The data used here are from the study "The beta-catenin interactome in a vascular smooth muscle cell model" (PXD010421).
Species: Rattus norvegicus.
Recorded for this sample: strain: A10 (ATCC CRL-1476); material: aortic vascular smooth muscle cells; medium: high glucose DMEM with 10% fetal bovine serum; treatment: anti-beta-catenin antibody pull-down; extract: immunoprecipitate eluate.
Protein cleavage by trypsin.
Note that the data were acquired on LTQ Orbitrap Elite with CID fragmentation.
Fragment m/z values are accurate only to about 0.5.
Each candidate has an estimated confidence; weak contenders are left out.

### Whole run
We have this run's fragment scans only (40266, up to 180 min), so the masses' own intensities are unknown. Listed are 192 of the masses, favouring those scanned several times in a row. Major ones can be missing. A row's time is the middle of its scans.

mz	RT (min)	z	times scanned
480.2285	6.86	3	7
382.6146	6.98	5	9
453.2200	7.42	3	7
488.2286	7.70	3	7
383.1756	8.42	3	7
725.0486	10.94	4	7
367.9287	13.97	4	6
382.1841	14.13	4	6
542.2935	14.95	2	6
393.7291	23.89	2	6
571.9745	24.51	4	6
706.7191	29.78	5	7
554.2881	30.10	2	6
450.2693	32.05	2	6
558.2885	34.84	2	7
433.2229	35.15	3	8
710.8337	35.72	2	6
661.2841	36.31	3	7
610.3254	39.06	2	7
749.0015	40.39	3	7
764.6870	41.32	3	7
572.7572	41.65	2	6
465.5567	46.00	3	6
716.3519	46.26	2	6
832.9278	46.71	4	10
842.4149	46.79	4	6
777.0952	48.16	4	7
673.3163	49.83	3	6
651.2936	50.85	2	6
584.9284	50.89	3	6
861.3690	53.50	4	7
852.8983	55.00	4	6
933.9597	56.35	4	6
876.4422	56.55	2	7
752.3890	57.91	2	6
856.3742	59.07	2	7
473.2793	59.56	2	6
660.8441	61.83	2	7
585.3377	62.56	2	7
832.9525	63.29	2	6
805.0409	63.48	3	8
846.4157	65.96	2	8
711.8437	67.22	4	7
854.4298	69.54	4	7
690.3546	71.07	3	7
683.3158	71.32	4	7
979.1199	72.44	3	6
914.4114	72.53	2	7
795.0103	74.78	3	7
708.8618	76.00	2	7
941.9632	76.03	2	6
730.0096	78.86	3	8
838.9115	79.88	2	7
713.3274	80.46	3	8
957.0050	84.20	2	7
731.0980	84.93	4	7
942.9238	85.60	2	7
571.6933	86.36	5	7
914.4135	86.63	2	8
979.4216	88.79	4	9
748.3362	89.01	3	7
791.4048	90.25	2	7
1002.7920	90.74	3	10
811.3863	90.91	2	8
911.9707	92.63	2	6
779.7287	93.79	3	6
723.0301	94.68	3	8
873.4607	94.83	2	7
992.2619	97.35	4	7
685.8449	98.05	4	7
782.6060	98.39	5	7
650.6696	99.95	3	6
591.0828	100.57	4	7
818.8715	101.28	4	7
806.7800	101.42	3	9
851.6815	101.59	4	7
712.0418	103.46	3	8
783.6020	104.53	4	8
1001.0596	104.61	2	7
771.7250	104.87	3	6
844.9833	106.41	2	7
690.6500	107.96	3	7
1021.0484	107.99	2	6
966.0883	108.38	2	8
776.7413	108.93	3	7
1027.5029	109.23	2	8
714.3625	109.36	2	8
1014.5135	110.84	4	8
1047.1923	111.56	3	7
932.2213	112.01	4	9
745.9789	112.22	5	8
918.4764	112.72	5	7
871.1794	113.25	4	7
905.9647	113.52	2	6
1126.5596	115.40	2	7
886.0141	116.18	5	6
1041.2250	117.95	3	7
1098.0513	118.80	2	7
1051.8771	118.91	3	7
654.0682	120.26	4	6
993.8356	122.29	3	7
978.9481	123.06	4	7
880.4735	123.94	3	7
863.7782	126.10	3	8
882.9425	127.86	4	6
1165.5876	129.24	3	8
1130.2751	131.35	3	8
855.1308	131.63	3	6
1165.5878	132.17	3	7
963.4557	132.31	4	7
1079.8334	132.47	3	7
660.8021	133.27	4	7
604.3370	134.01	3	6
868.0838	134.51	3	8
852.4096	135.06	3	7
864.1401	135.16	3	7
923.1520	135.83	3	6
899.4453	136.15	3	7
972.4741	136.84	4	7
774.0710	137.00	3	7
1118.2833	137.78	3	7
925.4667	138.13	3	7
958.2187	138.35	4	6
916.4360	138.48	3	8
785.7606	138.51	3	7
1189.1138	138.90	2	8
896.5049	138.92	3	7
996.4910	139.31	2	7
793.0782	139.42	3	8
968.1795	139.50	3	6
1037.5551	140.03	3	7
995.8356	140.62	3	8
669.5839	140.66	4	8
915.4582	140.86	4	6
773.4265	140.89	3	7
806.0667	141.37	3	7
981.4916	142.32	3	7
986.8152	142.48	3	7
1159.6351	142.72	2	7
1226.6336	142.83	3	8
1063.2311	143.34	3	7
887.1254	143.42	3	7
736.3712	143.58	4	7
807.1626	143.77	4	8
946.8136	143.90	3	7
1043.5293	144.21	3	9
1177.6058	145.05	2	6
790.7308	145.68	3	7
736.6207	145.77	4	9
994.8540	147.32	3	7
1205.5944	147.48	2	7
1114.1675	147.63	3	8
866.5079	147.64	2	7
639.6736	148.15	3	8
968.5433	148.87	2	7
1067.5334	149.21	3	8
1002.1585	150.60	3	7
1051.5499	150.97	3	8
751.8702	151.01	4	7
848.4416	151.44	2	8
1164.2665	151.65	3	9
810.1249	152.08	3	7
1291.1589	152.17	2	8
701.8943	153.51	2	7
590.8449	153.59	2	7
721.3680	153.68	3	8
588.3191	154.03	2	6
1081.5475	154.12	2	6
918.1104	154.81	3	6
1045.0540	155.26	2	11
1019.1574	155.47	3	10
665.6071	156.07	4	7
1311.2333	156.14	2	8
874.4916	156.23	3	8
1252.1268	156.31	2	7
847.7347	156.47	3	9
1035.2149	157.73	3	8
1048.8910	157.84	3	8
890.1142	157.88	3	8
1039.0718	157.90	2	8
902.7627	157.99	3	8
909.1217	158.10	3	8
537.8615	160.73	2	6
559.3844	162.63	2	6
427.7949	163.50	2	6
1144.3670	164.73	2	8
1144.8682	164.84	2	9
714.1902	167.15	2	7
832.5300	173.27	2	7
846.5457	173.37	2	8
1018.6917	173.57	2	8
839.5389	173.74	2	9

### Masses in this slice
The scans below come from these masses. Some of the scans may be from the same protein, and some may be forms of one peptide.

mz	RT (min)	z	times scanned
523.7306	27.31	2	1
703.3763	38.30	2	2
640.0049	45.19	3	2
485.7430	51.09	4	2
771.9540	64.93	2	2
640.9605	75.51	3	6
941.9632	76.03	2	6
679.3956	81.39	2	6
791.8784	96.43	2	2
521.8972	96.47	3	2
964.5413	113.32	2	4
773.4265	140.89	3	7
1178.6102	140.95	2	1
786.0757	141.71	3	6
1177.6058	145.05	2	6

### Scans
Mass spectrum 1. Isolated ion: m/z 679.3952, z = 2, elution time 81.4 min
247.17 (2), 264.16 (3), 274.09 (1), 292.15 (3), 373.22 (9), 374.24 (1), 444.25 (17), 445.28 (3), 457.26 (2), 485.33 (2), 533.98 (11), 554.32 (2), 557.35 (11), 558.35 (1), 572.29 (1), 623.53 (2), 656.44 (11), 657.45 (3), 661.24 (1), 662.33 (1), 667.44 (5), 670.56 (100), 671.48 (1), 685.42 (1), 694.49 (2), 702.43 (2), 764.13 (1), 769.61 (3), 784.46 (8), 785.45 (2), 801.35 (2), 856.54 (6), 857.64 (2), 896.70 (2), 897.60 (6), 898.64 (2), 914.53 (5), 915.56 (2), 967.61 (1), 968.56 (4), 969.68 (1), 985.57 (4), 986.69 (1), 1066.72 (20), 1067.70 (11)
Annotation: 373.22: y3 +PTR | 444.25: y4 +A | 557.35: y5 +L | 656.44: y6 +V | 769.61: y7 +L | 856.54: y8 +S | 1066.72: y10 +PI | 533.98: y10(2+) | 292.15: b2 +QY | 702.43: b6 | 914.53: b8 +VL | 985.57: b9 +A | 784.46: b7-NH3 | 897.60: b8-NH3 | 968.56: b9-NH3 | 264.16: a2 | 670.56: precursor-H2O(2+) | 374.24: y3 M+1 | 445.28: y4 M+1 | 558.35: y5 M+1 | 657.45: y6 M+1 | 785.45: b7-NH3 M+1 | 857.64: y8 M+1 | 898.64: b8-NH3 M+1 | 915.56: b8 M+1 | 986.69: b9 M+1 | 1067.70: y10 M+1
Candidate: QYPISLVLAPTR
Posterior probability: 99%

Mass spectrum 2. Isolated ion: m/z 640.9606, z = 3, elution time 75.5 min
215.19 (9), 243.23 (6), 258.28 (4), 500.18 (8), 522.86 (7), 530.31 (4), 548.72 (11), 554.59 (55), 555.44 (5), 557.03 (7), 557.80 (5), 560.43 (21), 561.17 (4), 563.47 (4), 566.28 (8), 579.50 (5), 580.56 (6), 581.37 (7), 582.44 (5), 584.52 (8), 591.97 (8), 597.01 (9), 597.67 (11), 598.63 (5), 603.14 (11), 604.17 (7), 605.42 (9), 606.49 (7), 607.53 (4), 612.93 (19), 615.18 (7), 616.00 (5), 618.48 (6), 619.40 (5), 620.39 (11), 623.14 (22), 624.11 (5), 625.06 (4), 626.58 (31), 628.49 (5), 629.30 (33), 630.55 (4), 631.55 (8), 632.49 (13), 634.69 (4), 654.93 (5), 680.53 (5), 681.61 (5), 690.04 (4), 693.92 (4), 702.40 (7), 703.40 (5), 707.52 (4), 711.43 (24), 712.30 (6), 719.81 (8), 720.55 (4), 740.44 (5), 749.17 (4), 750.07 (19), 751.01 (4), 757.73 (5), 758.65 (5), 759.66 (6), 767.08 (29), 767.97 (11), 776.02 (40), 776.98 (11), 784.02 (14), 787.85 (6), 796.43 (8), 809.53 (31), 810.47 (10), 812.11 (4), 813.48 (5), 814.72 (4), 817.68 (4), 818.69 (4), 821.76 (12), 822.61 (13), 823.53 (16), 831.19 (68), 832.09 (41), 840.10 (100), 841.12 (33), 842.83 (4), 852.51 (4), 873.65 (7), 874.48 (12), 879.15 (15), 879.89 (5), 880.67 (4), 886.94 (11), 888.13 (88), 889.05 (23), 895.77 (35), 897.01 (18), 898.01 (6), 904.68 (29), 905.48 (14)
Annotation: -
Candidate: unassigned

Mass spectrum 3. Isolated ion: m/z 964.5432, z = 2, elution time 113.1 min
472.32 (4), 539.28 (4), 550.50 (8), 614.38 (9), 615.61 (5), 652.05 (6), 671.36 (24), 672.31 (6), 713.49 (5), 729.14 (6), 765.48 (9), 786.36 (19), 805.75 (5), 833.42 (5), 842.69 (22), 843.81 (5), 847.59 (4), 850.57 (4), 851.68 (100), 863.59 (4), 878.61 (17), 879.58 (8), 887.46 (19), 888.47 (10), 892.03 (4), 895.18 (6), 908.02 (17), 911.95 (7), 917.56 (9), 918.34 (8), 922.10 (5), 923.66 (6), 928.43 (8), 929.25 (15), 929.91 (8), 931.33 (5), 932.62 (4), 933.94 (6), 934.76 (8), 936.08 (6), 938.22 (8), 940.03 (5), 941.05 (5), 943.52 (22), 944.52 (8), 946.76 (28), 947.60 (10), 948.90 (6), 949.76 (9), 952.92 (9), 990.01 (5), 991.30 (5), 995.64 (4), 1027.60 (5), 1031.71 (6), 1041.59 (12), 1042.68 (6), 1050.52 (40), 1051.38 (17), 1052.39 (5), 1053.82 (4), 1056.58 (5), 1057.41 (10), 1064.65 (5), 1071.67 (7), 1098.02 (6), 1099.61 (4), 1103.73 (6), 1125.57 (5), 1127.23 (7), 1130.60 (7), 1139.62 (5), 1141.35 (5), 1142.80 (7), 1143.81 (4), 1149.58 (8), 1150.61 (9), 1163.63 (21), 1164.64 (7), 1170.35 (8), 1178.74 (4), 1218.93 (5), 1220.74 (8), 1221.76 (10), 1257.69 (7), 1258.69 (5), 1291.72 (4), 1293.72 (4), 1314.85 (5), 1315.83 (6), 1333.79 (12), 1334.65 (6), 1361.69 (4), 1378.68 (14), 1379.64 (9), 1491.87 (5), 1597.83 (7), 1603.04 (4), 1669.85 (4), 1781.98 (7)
Annotation: 614.38: y6 | 671.36: y7 +G | 786.36: y8 +D | 887.46: y9 +T | 1050.52: y10 +Y | 1163.63: y11 +I | 1291.72: y12 +Q | 1378.68: y13 +S | 1491.87: y14 +L | 851.68: y16(2+) +PI | 908.02: y17(2+) +L | 550.50: b5 | 765.48: b7 +SQ | 878.61: b8 +I | 1041.59: b9 +Y | 1142.80: b10 +T | 1257.69: b11 +D | 1314.85: b12 +G | 1597.83: b15 +PGE | 1781.98: b17 +AL | 1361.69: y13-NH3 | 842.69: y16-H2O(2+) | 1125.57: b10-NH3 | 850.57: a8 | 672.31: y7 M+1 | 879.58: b8 M+1 | 888.47: y9 M+1 | 1042.68: b9 M+1 | 1051.38: y10 M+1 | 1143.81: b10 M+1 | 1164.64: y11 M+1 | 1258.69: b11 M+1 | 1379.64: y13 M+1
Candidate: LLPILSQIYTDGPGEALK
Posterior probability: 99%

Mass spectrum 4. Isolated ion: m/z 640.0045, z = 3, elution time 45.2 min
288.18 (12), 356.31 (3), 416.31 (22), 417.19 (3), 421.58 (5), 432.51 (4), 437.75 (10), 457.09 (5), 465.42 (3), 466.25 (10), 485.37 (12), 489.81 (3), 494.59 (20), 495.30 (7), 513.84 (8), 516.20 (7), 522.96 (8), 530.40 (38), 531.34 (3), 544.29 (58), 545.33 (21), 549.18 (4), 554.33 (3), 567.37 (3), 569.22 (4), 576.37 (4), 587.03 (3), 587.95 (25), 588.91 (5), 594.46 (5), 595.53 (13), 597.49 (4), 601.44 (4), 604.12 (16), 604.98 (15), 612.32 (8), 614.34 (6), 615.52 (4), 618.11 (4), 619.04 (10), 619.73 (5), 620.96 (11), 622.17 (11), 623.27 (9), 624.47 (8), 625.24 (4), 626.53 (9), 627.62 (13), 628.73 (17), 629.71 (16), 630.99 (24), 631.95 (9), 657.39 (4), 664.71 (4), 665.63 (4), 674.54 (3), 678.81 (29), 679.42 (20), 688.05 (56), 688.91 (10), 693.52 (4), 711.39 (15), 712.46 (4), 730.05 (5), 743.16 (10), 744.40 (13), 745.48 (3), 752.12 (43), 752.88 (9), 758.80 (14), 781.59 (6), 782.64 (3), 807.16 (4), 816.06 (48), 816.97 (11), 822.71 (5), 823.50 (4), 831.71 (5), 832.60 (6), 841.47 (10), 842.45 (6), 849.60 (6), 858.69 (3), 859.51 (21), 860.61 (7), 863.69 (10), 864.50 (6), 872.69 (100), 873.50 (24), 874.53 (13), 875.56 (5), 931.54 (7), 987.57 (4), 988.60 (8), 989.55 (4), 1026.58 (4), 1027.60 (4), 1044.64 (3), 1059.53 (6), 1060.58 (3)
Annotation: 288.18: y2 +IR | 416.31: y3 +Q | 544.29: y4 +Q | 744.40: y6 +TV | 859.51: y7 +D | 987.57: y9 +GA | 1044.64: y10 +G | 522.96: y10(2+) | 612.32: b5 | 711.39: b6 +V | 437.75: b7(2+) +Y | 931.54: b8 +G | 988.60: b9 +G | 1059.53: b10 +A | 530.40: b10(2+) | 587.95: b11(2+) +D | 688.05: b13(2+) +TV | 752.12: b14(2+) +Q | 816.06: b15(2+) +Q | 872.69: b16(2+) +I | 841.47: y7-H2O | 678.81: b13-H2O(2+) | 863.69: b16-H2O(2+) | 466.25: b8(2+) or y8(2+) | 494.59: y9(2+) or b9(2+) | 417.19: y3 M+1 | 545.33: y4 M+1 | 712.46: b6 M+1 | 745.48: y6 M+1 | 860.61: y7 M+1 | 989.55: b9 M+1 | 1060.58: b10 M+1
Candidate: VRPC[Carbamidomethyl]VVYGGADTVQQIR
Posterior probability: 99%

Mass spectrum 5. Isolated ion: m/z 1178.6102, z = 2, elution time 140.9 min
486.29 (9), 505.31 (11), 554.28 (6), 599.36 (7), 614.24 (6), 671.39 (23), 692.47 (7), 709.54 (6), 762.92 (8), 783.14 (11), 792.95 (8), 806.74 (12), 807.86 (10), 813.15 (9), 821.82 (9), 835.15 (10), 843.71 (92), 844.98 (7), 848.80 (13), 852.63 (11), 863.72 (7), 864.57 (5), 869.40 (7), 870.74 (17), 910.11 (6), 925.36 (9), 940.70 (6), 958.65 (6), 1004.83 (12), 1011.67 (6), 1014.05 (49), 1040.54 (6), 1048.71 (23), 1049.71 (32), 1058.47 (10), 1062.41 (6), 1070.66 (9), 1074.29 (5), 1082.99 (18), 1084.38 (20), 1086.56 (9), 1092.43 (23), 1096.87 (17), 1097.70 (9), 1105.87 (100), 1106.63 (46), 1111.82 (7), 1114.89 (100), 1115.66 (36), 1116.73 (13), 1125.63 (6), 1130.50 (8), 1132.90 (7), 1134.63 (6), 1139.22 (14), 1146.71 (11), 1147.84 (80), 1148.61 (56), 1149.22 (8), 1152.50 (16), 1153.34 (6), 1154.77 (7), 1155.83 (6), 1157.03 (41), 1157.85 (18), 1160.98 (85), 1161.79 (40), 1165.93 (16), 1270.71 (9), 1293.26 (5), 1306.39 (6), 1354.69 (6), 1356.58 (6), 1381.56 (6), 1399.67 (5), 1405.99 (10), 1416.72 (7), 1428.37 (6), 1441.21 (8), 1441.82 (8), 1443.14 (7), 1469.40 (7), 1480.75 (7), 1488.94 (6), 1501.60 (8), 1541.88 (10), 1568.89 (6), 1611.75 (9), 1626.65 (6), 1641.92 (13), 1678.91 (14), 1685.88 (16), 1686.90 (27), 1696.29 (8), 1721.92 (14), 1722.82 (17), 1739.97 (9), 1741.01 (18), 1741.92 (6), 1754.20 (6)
Annotation: 614.24: y6 | 671.39: y7 +G | 925.36: y9 +TD[Cation:Ca] | 1416.72: y13 | 821.82: y15(2+) +IL | 1739.97: y16 +P | 870.74: y16(2+) | 940.70: b9 | 1685.88: b15 | 1399.67: y13-NH3 | 1721.92: y16-H2O | 1722.82: y16-NH3 | 486.29: b5-H2O | 599.36: b6-H2O
Candidate: TAAFLLPILSQIYTDGPGEALK plus a calcium ion in place of two protons (+37.947 Da), site not determined
Posterior probability: 40%
Next best: something else 60%

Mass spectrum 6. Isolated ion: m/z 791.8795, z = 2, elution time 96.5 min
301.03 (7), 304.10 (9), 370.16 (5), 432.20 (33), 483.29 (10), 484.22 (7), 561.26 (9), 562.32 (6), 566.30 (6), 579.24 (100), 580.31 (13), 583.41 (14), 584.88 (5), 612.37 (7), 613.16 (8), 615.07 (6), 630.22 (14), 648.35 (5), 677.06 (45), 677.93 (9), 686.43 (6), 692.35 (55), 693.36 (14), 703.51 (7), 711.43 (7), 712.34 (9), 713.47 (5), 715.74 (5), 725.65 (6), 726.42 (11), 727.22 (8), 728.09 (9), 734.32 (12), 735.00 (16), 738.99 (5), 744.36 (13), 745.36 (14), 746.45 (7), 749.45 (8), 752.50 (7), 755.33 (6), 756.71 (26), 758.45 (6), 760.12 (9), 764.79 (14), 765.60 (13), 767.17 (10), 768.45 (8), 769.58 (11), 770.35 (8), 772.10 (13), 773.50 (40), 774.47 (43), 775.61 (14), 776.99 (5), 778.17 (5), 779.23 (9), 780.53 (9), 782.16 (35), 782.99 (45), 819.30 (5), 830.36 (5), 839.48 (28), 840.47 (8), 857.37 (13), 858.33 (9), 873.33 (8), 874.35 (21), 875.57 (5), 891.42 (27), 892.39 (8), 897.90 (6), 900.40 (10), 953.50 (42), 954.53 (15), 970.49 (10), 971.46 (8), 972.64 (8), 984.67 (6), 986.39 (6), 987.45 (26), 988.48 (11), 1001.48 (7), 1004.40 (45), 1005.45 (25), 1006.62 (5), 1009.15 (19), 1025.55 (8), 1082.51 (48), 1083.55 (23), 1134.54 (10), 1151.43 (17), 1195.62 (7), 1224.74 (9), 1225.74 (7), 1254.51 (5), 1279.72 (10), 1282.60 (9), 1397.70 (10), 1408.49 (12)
Annotation: 304.10: y2 +ER | 432.20: y3 +Q | 579.24: y4 +F | 692.35: y5 +L | 839.48: y6 +F | 953.50: y7 +N | 1082.51: y8 +E | 1195.62: y9 +L | 1282.60: y10 +S | 1397.70: y11 +D | 735.00: y12(2+) +A | 301.03: b3 +[Carbamidomethyl]-GAD | 630.22: b6 +SLE | 744.36: b7 +N | 891.42: b8 +F | 1004.40: b9 +L | 1151.43: b10 +F | 1279.72: b11 +Q | 1408.49: b12 +E | 561.26: y4-H2O | 370.16: b4-H2O | 483.29: b5-H2O | 612.37: b6-H2O | 873.33: b8-H2O | 874.35: b8-NH3 | 986.39: b9-H2O | 987.45: b9-NH3 | 1134.54: b10-NH3 | 782.99: precursor-H2O(2+) | 580.31: y4 M+1 | 693.36: y5 M+1 | 840.47: y6 M+1 | 892.39: b8 M+1 | 954.53: y7 M+1 | 988.48: b9-NH3 M+1 | 1005.45: b9 M+1 | 1083.55: y8 M+1
Candidate: [Carbamidomethyl]-GADSLENFLFQER
Posterior probability: 70%
Next best: GAD[Carbamidomethyl]SLENFLFQER 10%; something else 20%
Positional isomers that this scan does not fully resolve.

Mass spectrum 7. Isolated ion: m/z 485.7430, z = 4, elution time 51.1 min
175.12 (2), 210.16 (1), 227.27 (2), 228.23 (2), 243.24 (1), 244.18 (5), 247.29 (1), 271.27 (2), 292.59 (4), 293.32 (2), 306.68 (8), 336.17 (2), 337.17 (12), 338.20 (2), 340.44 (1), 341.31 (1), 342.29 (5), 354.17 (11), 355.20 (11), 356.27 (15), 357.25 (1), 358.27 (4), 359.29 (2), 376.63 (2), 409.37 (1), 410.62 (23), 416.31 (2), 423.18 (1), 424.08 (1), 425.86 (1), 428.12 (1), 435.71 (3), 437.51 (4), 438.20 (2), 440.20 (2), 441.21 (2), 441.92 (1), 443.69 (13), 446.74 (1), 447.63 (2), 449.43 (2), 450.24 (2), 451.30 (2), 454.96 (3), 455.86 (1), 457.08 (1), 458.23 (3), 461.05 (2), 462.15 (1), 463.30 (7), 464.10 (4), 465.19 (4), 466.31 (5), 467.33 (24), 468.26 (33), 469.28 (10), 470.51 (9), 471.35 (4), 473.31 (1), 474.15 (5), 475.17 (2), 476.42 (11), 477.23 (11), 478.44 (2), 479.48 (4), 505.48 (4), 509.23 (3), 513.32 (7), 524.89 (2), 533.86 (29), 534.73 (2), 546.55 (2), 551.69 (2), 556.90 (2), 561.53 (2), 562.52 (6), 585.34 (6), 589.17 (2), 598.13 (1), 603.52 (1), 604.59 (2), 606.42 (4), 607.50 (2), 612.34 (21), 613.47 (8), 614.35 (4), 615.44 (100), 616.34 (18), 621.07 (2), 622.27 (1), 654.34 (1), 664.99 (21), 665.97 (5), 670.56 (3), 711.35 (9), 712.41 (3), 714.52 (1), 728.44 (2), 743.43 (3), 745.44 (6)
Annotation: 533.86: y10(2+) | 615.44: y11(2+) +Y | 664.99: y12(2+) +V | 513.32: b4 | 612.34: b5 +V | 711.35: b6 +V | 356.27: b6(2+) | 613.47: b5 M+1 | 712.41: b6 M+1
Candidate: VRPC[Carbamidomethyl]VVYGGAEIGQQIR with a calcium ion in place of two protons (+37.947 Da); the site is not settled
Posterior probability: 90%

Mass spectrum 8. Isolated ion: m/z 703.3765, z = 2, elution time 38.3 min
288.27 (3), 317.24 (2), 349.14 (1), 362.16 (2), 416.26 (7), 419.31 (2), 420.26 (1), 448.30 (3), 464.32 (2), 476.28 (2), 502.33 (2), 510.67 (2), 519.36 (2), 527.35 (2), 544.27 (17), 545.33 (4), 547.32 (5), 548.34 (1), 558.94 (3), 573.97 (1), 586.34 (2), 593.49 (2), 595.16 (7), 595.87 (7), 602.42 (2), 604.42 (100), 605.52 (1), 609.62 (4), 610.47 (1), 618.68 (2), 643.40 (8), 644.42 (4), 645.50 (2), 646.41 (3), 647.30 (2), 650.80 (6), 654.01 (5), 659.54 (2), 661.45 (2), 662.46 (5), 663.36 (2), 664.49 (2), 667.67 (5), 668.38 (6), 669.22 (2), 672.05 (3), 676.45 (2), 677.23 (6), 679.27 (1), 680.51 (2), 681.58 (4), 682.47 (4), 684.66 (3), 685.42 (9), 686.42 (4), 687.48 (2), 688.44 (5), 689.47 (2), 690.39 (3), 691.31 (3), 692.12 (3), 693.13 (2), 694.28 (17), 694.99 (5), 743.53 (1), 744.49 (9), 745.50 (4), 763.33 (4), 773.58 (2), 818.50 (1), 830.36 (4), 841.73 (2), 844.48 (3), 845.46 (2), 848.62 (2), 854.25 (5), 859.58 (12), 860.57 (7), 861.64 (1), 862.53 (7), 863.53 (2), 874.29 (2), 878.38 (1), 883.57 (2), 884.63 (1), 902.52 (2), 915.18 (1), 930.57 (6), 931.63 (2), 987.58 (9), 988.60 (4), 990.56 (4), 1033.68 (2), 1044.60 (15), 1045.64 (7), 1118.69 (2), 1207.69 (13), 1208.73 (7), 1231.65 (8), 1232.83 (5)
Compared with scan 4, this peptide measures about 512.25 Da lighter. Recurring here: that scan's y2, y3, y4, y6, y7, y9 and y10. Moved by the same mass: that scan's b10 to 547.32 (b6 here).
Annotation: 288.27: y2 +IR | 416.26: y3 +Q | 544.27: y4 +Q | 643.40: y5 +V | 744.49: y6 +T | 859.58: y7 +D | 930.57: y8 +A | 987.58: y9 +G | 1044.60: y10 +G | 1207.69: y11 +Y | 604.42: y11(2+) | 547.32: b6 | 662.46: b7 +D | 763.33: b8 +T | 862.53: b9 +V | 990.56: b10 +Q | 1231.65: b12 +QI | 844.48: b9-H2O | 448.30: a5 | 519.36: a6 | 694.28: precursor-H2O(2+) | 545.33: y4 M+1 | 548.34: b6 M+1 | 663.36: b7 M+1 | 845.46: b9-H2O M+1 | 860.57: y7 M+1 | 863.53: b9 M+1 | 931.63: y8 M+1 | 988.60: y9 M+1 | 1045.64: y10 M+1 | 1208.73: y11 M+1 | 1232.83: b12 M+1
Candidate: VVYGGADTVQQIR
Posterior probability: 99%

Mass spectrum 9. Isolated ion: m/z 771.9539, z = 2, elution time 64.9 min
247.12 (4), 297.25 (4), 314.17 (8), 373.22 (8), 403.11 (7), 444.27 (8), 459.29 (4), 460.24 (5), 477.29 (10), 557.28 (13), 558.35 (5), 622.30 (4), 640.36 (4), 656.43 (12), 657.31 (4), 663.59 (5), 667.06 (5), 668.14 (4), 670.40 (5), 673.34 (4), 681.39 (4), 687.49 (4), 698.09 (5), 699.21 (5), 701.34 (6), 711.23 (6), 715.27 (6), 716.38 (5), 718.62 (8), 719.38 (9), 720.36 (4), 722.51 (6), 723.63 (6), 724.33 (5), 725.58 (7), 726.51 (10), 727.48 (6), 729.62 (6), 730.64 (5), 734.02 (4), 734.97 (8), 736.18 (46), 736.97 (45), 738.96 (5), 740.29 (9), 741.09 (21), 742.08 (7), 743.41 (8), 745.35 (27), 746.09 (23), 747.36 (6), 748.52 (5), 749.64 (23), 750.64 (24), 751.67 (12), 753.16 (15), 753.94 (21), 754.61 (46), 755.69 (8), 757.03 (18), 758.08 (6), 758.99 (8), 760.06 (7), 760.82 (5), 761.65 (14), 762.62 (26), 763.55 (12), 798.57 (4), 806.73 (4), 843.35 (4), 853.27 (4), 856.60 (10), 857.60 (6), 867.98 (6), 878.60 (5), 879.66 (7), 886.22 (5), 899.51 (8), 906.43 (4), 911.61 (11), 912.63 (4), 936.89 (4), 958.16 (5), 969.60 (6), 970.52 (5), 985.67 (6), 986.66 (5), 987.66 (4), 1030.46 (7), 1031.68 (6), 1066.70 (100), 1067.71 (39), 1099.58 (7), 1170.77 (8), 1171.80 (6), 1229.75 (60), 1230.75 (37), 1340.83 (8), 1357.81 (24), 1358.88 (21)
Relative to scan 1, the neutral mass is about 185.12 Da heavier. Recurring here: scan 1's y3, y4, y6, y8 and y10. Shifted by that mass: scan 1's b2 to 477.29 (b3 here), b8 to 1099.58 (b9 here), b9 to 1170.77 (b10 here).
Annotation: 373.22: y3 +PTR | 444.27: y4 +A | 656.43: y6 +VL | 856.60: y8 +SL | 1066.70: y10 +PI | 1229.75: y11 +Y | 1357.81: y12 +Q | 314.17: b2 +[Carbamidomethyl]-KQ | 477.29: b3 +Y | 687.49: b5 +PI | 1099.58: b9 | 1170.77: b10 +A | 297.25: b2-NH3 | 459.29: b3-H2O | 460.24: b3-NH3 | 670.40: b5-NH3 | 557.28: b4-NH3 or y5 | 657.31: y6 M+1 | 857.60: y8 M+1 | 1067.71: y10 M+1 | 1171.80: b10 M+1 | 1230.75: y11 M+1 | 1358.88: y12 M+1
Candidate: [Carbamidomethyl]-KQYPISLVLAPTR
Posterior probability: 85%
Next best: something else 15%

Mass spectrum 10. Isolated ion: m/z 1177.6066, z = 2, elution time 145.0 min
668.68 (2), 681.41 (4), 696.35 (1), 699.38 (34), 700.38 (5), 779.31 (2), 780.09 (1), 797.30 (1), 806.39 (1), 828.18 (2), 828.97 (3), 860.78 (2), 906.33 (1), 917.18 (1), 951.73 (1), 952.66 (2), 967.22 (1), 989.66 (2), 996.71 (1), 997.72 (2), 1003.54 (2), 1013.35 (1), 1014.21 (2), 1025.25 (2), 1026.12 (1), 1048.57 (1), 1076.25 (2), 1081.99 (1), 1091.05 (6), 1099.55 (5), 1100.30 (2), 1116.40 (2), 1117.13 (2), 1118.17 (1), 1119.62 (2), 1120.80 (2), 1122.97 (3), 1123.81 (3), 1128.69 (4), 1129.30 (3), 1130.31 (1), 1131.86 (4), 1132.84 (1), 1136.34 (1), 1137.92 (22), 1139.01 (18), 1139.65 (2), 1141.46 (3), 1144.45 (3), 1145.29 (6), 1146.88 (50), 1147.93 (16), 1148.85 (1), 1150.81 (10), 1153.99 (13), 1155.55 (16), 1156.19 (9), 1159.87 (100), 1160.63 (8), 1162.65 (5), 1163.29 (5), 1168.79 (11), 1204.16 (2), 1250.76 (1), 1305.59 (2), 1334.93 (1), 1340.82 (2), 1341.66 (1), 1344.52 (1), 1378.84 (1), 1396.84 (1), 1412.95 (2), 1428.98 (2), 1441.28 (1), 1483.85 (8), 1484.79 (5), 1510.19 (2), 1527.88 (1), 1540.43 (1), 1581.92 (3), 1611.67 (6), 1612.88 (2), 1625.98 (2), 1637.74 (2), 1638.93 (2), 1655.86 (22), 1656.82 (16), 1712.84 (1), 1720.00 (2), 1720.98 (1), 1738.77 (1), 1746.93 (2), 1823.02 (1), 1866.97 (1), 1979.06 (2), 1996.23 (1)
Annotation: -
Candidate: unknown

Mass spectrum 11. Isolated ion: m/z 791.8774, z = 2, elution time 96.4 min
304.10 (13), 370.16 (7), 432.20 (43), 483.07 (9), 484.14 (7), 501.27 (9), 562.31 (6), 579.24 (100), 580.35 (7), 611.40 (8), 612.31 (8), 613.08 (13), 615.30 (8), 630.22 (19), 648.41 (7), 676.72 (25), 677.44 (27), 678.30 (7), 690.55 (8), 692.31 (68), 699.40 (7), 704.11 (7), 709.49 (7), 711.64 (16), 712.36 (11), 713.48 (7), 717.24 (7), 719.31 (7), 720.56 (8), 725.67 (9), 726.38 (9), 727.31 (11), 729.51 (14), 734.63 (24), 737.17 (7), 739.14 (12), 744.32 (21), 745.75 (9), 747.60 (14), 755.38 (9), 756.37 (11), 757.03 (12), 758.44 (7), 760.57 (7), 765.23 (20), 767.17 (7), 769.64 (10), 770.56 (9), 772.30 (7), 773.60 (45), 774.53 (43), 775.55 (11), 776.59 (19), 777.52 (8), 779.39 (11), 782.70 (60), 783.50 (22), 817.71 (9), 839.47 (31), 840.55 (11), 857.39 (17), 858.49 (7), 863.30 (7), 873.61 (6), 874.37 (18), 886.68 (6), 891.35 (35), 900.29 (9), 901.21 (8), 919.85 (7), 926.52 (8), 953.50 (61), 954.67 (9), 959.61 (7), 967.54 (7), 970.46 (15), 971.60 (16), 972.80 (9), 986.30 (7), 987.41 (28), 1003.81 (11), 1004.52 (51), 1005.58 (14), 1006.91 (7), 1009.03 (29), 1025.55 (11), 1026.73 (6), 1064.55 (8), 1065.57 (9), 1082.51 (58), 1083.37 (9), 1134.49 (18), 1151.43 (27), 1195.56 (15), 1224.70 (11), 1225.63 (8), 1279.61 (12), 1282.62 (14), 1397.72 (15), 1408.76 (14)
Annotation: 304.10: y2 +ER | 432.20: y3 +Q | 579.24: y4 +F | 692.31: y5 +L | 839.47: y6 +F | 953.50: y7 +N | 1082.51: y8 +E | 1195.56: y9 +L | 1282.62: y10 +S | 1397.72: y11 +D | 699.40: y11(2+) | 501.27: b5 | 630.22: b6 +E | 744.32: b7 +N | 891.35: b8 +F | 1004.52: b9 +L | 1151.43: b10 +F | 1279.61: b11 +Q | 1408.76: b12 +E | 562.31: y4-NH3 | 1064.55: y8-H2O | 370.16: b4-H2O | 612.31: b6-H2O | 727.31: b7-NH3 | 874.37: b8-NH3 | 987.41: b9-NH3 | 1134.49: b10-NH3 | 863.30: a8 | 782.70: precursor-H2O(2+) | 580.35: y4 M+1 | 840.55: y6 M+1 | 954.67: y7 M+1 | 1005.58: b9 M+1 | 1083.37: y8 M+1
Candidate: [Carbamidomethyl]-GADSLENFLFQER
Posterior probability: 70%
Next best: something else 30%

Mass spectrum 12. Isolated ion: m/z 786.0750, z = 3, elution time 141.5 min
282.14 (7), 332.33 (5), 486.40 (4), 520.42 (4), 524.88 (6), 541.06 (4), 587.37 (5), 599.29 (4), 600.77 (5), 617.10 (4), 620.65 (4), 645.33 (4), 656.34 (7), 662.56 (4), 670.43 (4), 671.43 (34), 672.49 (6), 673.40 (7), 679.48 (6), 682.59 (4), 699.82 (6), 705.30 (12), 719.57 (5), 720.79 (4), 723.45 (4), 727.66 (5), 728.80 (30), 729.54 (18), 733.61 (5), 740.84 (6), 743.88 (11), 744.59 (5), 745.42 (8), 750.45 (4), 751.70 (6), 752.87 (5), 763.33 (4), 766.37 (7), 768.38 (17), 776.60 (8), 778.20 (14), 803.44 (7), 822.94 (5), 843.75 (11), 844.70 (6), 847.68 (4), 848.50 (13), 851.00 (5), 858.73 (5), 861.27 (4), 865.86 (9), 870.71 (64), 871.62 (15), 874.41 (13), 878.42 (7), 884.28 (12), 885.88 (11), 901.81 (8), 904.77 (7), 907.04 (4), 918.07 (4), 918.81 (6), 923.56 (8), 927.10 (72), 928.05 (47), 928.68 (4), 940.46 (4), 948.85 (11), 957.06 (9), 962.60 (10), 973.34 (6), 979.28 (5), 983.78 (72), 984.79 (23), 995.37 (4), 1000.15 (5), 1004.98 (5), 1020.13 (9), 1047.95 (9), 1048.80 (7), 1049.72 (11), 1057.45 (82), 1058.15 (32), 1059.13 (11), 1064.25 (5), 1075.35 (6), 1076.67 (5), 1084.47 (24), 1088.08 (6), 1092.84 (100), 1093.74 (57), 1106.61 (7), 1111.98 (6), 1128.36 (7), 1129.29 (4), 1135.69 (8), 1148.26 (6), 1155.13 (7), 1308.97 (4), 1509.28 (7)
Annotation: 671.43: y7 | 870.71: y16(2+) | 927.10: y17(2+) +L | 983.78: y18(2+) +L | 1057.45: y19(2+) +F | 1092.84: y20(2+) +A | 843.75: b15(2+) | 948.85: b18(2+) +GPG | 1047.95: y19-H2O(2+) | 672.49: y7 M+1
Candidate: TAAFLLPILSQIYTDGPGEALK and a calcium ion in place of two protons (+37.947 Da), position not fixed by the fragments
Posterior probability: 40%
Next best: something else 60%

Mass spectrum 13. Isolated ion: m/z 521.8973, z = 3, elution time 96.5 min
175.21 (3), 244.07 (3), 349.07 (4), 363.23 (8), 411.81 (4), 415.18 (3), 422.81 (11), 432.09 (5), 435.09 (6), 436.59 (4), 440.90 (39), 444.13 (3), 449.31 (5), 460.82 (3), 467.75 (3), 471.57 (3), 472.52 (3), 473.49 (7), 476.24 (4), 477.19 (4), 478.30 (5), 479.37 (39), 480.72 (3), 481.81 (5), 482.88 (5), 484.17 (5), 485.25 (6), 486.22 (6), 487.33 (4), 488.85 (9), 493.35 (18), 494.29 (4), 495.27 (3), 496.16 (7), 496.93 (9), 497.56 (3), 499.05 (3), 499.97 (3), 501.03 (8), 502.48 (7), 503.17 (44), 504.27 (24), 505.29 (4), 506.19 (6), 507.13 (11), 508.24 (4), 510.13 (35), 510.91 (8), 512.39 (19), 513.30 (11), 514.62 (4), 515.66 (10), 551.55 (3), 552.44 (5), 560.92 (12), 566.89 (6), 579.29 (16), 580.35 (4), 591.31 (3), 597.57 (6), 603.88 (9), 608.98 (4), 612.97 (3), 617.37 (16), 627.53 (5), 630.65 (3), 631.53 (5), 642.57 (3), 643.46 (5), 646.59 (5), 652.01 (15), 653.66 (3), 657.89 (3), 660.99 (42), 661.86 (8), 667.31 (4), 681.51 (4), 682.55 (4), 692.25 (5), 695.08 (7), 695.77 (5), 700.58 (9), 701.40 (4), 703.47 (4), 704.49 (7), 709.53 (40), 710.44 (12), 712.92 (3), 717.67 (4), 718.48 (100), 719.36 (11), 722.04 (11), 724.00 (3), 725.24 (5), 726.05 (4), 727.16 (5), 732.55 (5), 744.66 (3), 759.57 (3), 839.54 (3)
Annotation: 175.21: y1 +R | 579.29: y4 +FQE | 560.92: y8(2+) | 617.37: y9(2+) +L | 660.99: y10(2+) +S | 718.48: y11(2+) +D | 244.07: b3 +GAD | 444.13: b5 +SL | 725.24: b7 +E[Cation:Ca]N | 493.35: b9(2+) +FL | 652.01: y10-H2O(2+) | 709.53: y11-H2O(2+) | 580.35: y4 M+1
Candidate: GADSLENFLFQER + a calcium ion in place of two protons (+37.947 Da) (site open)
Posterior probability: 90%

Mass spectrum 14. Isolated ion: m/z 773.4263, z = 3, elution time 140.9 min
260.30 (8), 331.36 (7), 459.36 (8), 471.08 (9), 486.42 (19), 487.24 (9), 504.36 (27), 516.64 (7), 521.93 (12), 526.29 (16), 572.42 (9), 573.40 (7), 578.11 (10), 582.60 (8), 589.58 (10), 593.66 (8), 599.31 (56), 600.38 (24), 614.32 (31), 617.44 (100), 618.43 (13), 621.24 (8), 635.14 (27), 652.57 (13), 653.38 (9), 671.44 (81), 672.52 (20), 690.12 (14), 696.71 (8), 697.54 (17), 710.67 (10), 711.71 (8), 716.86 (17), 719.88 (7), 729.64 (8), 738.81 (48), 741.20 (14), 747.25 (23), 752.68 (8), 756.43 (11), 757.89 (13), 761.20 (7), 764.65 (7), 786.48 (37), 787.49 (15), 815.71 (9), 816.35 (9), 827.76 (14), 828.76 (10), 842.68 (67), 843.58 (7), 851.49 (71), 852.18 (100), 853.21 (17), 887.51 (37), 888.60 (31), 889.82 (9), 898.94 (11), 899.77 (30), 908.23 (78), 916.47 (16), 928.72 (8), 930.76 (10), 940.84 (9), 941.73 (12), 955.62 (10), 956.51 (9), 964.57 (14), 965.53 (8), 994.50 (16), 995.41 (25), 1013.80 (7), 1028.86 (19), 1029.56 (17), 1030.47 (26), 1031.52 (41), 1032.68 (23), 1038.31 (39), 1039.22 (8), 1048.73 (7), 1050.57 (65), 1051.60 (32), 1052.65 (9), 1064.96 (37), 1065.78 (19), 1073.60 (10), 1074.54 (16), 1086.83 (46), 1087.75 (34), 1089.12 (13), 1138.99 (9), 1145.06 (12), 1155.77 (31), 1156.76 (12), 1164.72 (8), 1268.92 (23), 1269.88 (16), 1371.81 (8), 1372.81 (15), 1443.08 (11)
Compared with scan 3, the neutral mass is about 390.19 Da heavier. The peaks in common include scan 3's y6, y7, y8, y9, y10, y16(2+) and y17(2+). Shifted by that mass: scan 3's b7 to 1155.77 (b11 here), b8 to 1268.92 (b12 here).
Annotation: 260.30: y2 +LK | 331.36: y3 +A | 614.32: y6 +PGE | 671.44: y7 +G | 786.48: y8 +D | 887.51: y9 +T | 1050.57: y10 +Y | 582.60: y11(2+) +I | 690.12: y13(2+) +SQ | 851.49: y16(2+) +PIL | 908.23: y17(2+) +L | 964.57: y18(2+) +L | 1038.31: y19(2+) +F | 1073.60: y20(2+) +A | 504.36: b5 | 617.44: b6 +L | 1155.77: b11 | 1268.92: b12 +I | 635.14: b12(2+) | 994.50: b19(2+) | 1086.83: b21(2+) +AL | 815.71: b15-H2O(2+) | 618.43: b6 M+1 | 672.52: y7 M+1 | 787.49: y8 M+1 | 1051.60: y10 M+1 | 1156.76: b11 M+1 | 1269.88: b12 M+1
Candidate: TAAFLLPILSQIYTDGPGEALK
Posterior probability: 99%

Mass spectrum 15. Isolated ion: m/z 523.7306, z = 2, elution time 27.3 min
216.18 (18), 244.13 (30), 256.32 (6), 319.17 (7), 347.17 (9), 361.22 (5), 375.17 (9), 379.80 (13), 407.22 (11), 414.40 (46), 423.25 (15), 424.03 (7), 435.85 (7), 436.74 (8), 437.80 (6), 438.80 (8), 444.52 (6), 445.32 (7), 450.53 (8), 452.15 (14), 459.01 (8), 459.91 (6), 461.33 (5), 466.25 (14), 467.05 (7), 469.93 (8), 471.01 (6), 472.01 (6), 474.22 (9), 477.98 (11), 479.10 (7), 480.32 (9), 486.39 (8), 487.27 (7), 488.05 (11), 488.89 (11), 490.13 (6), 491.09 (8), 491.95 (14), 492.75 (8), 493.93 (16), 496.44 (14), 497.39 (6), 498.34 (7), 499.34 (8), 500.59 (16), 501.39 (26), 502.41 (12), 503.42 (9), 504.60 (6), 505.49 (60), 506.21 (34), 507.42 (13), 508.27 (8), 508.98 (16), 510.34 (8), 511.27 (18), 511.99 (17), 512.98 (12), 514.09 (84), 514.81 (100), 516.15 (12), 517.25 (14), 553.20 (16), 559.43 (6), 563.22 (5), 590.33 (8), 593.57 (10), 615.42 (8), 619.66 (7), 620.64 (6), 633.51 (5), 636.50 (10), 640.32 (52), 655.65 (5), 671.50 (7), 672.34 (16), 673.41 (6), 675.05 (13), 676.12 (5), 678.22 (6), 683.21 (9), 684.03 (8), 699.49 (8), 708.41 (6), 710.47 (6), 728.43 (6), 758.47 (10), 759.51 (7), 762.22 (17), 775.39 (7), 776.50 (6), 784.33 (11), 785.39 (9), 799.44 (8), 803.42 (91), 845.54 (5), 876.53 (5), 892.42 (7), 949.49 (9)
Annotation: 319.17: y3 +GSR | 466.25: y4 +F | 553.20: y5 +S | 640.32: y6 +S | 803.42: y7 +Y | 244.13: b2 +[Carbamidomethyl]-DA | 407.22: b3 +Y | 728.43: b6 +SSF | 563.22: b5-H2O | 216.18: a2 | 514.81: precursor-H2O(2+)
Candidate: [Carbamidomethyl]-DAYSSFGSR
Posterior probability: 70%
Next best: D[Carbamidomethyl]AYSSFGSR 15%; something else 15%
Positional isomers that this scan does not fully resolve.

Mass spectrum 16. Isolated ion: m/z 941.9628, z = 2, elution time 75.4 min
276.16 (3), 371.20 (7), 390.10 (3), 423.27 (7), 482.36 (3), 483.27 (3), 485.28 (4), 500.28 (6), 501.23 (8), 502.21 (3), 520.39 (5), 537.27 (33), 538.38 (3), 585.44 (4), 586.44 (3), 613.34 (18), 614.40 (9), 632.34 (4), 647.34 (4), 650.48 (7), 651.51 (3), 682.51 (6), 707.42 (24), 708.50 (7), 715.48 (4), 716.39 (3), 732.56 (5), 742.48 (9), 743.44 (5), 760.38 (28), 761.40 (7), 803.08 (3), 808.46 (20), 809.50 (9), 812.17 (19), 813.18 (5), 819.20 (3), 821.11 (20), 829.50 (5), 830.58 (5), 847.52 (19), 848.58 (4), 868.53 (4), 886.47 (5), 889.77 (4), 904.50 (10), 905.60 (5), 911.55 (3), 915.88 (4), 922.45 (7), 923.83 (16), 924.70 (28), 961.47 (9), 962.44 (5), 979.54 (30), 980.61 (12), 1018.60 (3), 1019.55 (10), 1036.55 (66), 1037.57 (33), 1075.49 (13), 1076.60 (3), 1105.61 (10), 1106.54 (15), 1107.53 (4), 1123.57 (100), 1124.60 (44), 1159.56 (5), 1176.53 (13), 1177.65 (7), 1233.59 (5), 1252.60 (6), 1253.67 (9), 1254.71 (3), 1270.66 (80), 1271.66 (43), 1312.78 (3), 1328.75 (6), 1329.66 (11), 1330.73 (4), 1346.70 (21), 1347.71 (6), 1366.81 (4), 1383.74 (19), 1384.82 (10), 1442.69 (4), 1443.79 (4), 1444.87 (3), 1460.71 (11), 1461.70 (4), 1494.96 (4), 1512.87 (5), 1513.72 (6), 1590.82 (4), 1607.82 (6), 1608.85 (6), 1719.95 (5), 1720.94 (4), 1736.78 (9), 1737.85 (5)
Annotation: 276.16: y2 +EK | 423.27: y3 +F | 537.27: y4 +N | 650.48: y5 +I | 707.42: y6 +G | 808.46: y7 +T | 922.45: y8 +N | 979.54: y9 +G | 1036.55: y10 +G | 1123.57: y11 +S | 1270.66: y12 +F | 1383.74: y13 +L | 1512.87: y14 +E | 821.11: y15(2+) +Q | 371.20: b3 +LEQ | 500.28: b4 +E | 613.34: b5 +L | 760.38: b6 +F | 847.52: b7 +S | 904.50: b8 +G | 961.47: b9 +G | 1075.49: b10 +N | 1176.53: b11 +T | 1233.59: b12 +G | 1346.70: b13 +I | 1460.71: b14 +N | 1607.82: b15 +F | 1736.78: b16 +E | 632.34: y5-H2O | 1018.60: y10-H2O | 1019.55: y10-NH3 | 1105.61: y11-H2O | 1106.54: y11-NH3 | 1252.60: y12-H2O | 1253.67: y12-NH3 | 812.17: y15-H2O(2+) | 482.36: b4-H2O | 742.48: b6-H2O | 829.50: b7-H2O | 886.47: b8-H2O | 1159.56: b11-NH3 | 1328.75: b13-H2O | 1329.66: b13-NH3 | 1442.69: b14-H2O | 1443.79: b14-NH3 | 1590.82: b15-NH3 | 585.44: a5 | 538.38: y4 M+1 | 614.40: b5 M+1 | 651.51: y5 M+1 | 708.50: y6 M+1 | 761.40: b6 M+1 | 809.50: y7 M+1 | 848.58: b7 M+1 | 905.60: b8 M+1 | 980.61: y9 M+1 | 1037.57: y10 M+1 | 1076.60: b10 M+1 | 1107.53: y11-NH3 M+1 | 1124.60: y11 M+1 | 1177.65: b11 M+1 | 1254.71: y12-NH3 M+1 | 1271.66: y12 M+1 | 1330.73: b13-NH3 M+1 | 1347.71: b13 M+1 | 1384.82: y13 M+1 | 1444.87: b14-NH3 M+1 | 1461.70: b14 M+1 | 1608.85: b15 M+1 | 1737.85: b16 M+1
Candidate: LEQELFSGGNTGINFEK
Posterior probability: 99%

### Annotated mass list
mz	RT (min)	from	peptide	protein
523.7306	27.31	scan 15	[Carbamidomethyl]-DAYSSFGSR (site uncertain)	Ddx3x
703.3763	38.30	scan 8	VVYGGADTVQQIR	a variant or close relative of Ddx3x
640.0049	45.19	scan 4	VRPC[Carbamidomethyl]VVYGGADTVQQIR	a variant or close relative of Ddx3x
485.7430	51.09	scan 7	VRPC[Carbamidomethyl]VVYGGAEIGQQIR and a calcium ion in place of two protons (+37.947 Da), position not fixed by the fragments	Ddx3x
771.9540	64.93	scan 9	[Carbamidomethyl]-KQYPISLVLAPTR	Ddx3x
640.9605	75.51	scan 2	unknown	-
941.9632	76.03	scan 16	LEQELFSGGNTGINFEK	Ddx3x
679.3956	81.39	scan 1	QYPISLVLAPTR	Ddx3x
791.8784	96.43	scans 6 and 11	[Carbamidomethyl]-GADSLENFLFQER (uncertain)	a variant or close relative of Ddx3x, if the peptide is right
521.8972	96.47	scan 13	GADSLENFLFQER + a calcium ion in place of two protons (+37.947 Da) (site open)	a variant or close relative of Ddx3x
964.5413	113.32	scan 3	LLPILSQIYTDGPGEALK	a variant or close relative of Ddx3x
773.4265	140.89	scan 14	TAAFLLPILSQIYTDGPGEALK	a variant or close relative of Ddx3x
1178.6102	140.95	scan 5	TAAFLLPILSQIYTDGPGEALK and a calcium ion in place of two protons (+37.947 Da), position not fixed by the fragments (only a guess)	a variant or close relative of Ddx3x, if the peptide is right
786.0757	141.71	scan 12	TAAFLLPILSQIYTDGPGEALK and a calcium ion in place of two protons (+37.947 Da), position not fixed by the fragments (only a guess)	a variant or close relative of Ddx3x, if the peptide is right
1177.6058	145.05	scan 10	unknown	-

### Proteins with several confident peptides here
- Scans 1, 3, 4, 7, 8, 9, 13, 14, 15 and 16: 10 peptides of RNA helicase (Ddx3x, D4ADE8) or of its close relatives. Scans 5, 6, 11 and 12 may belong here too.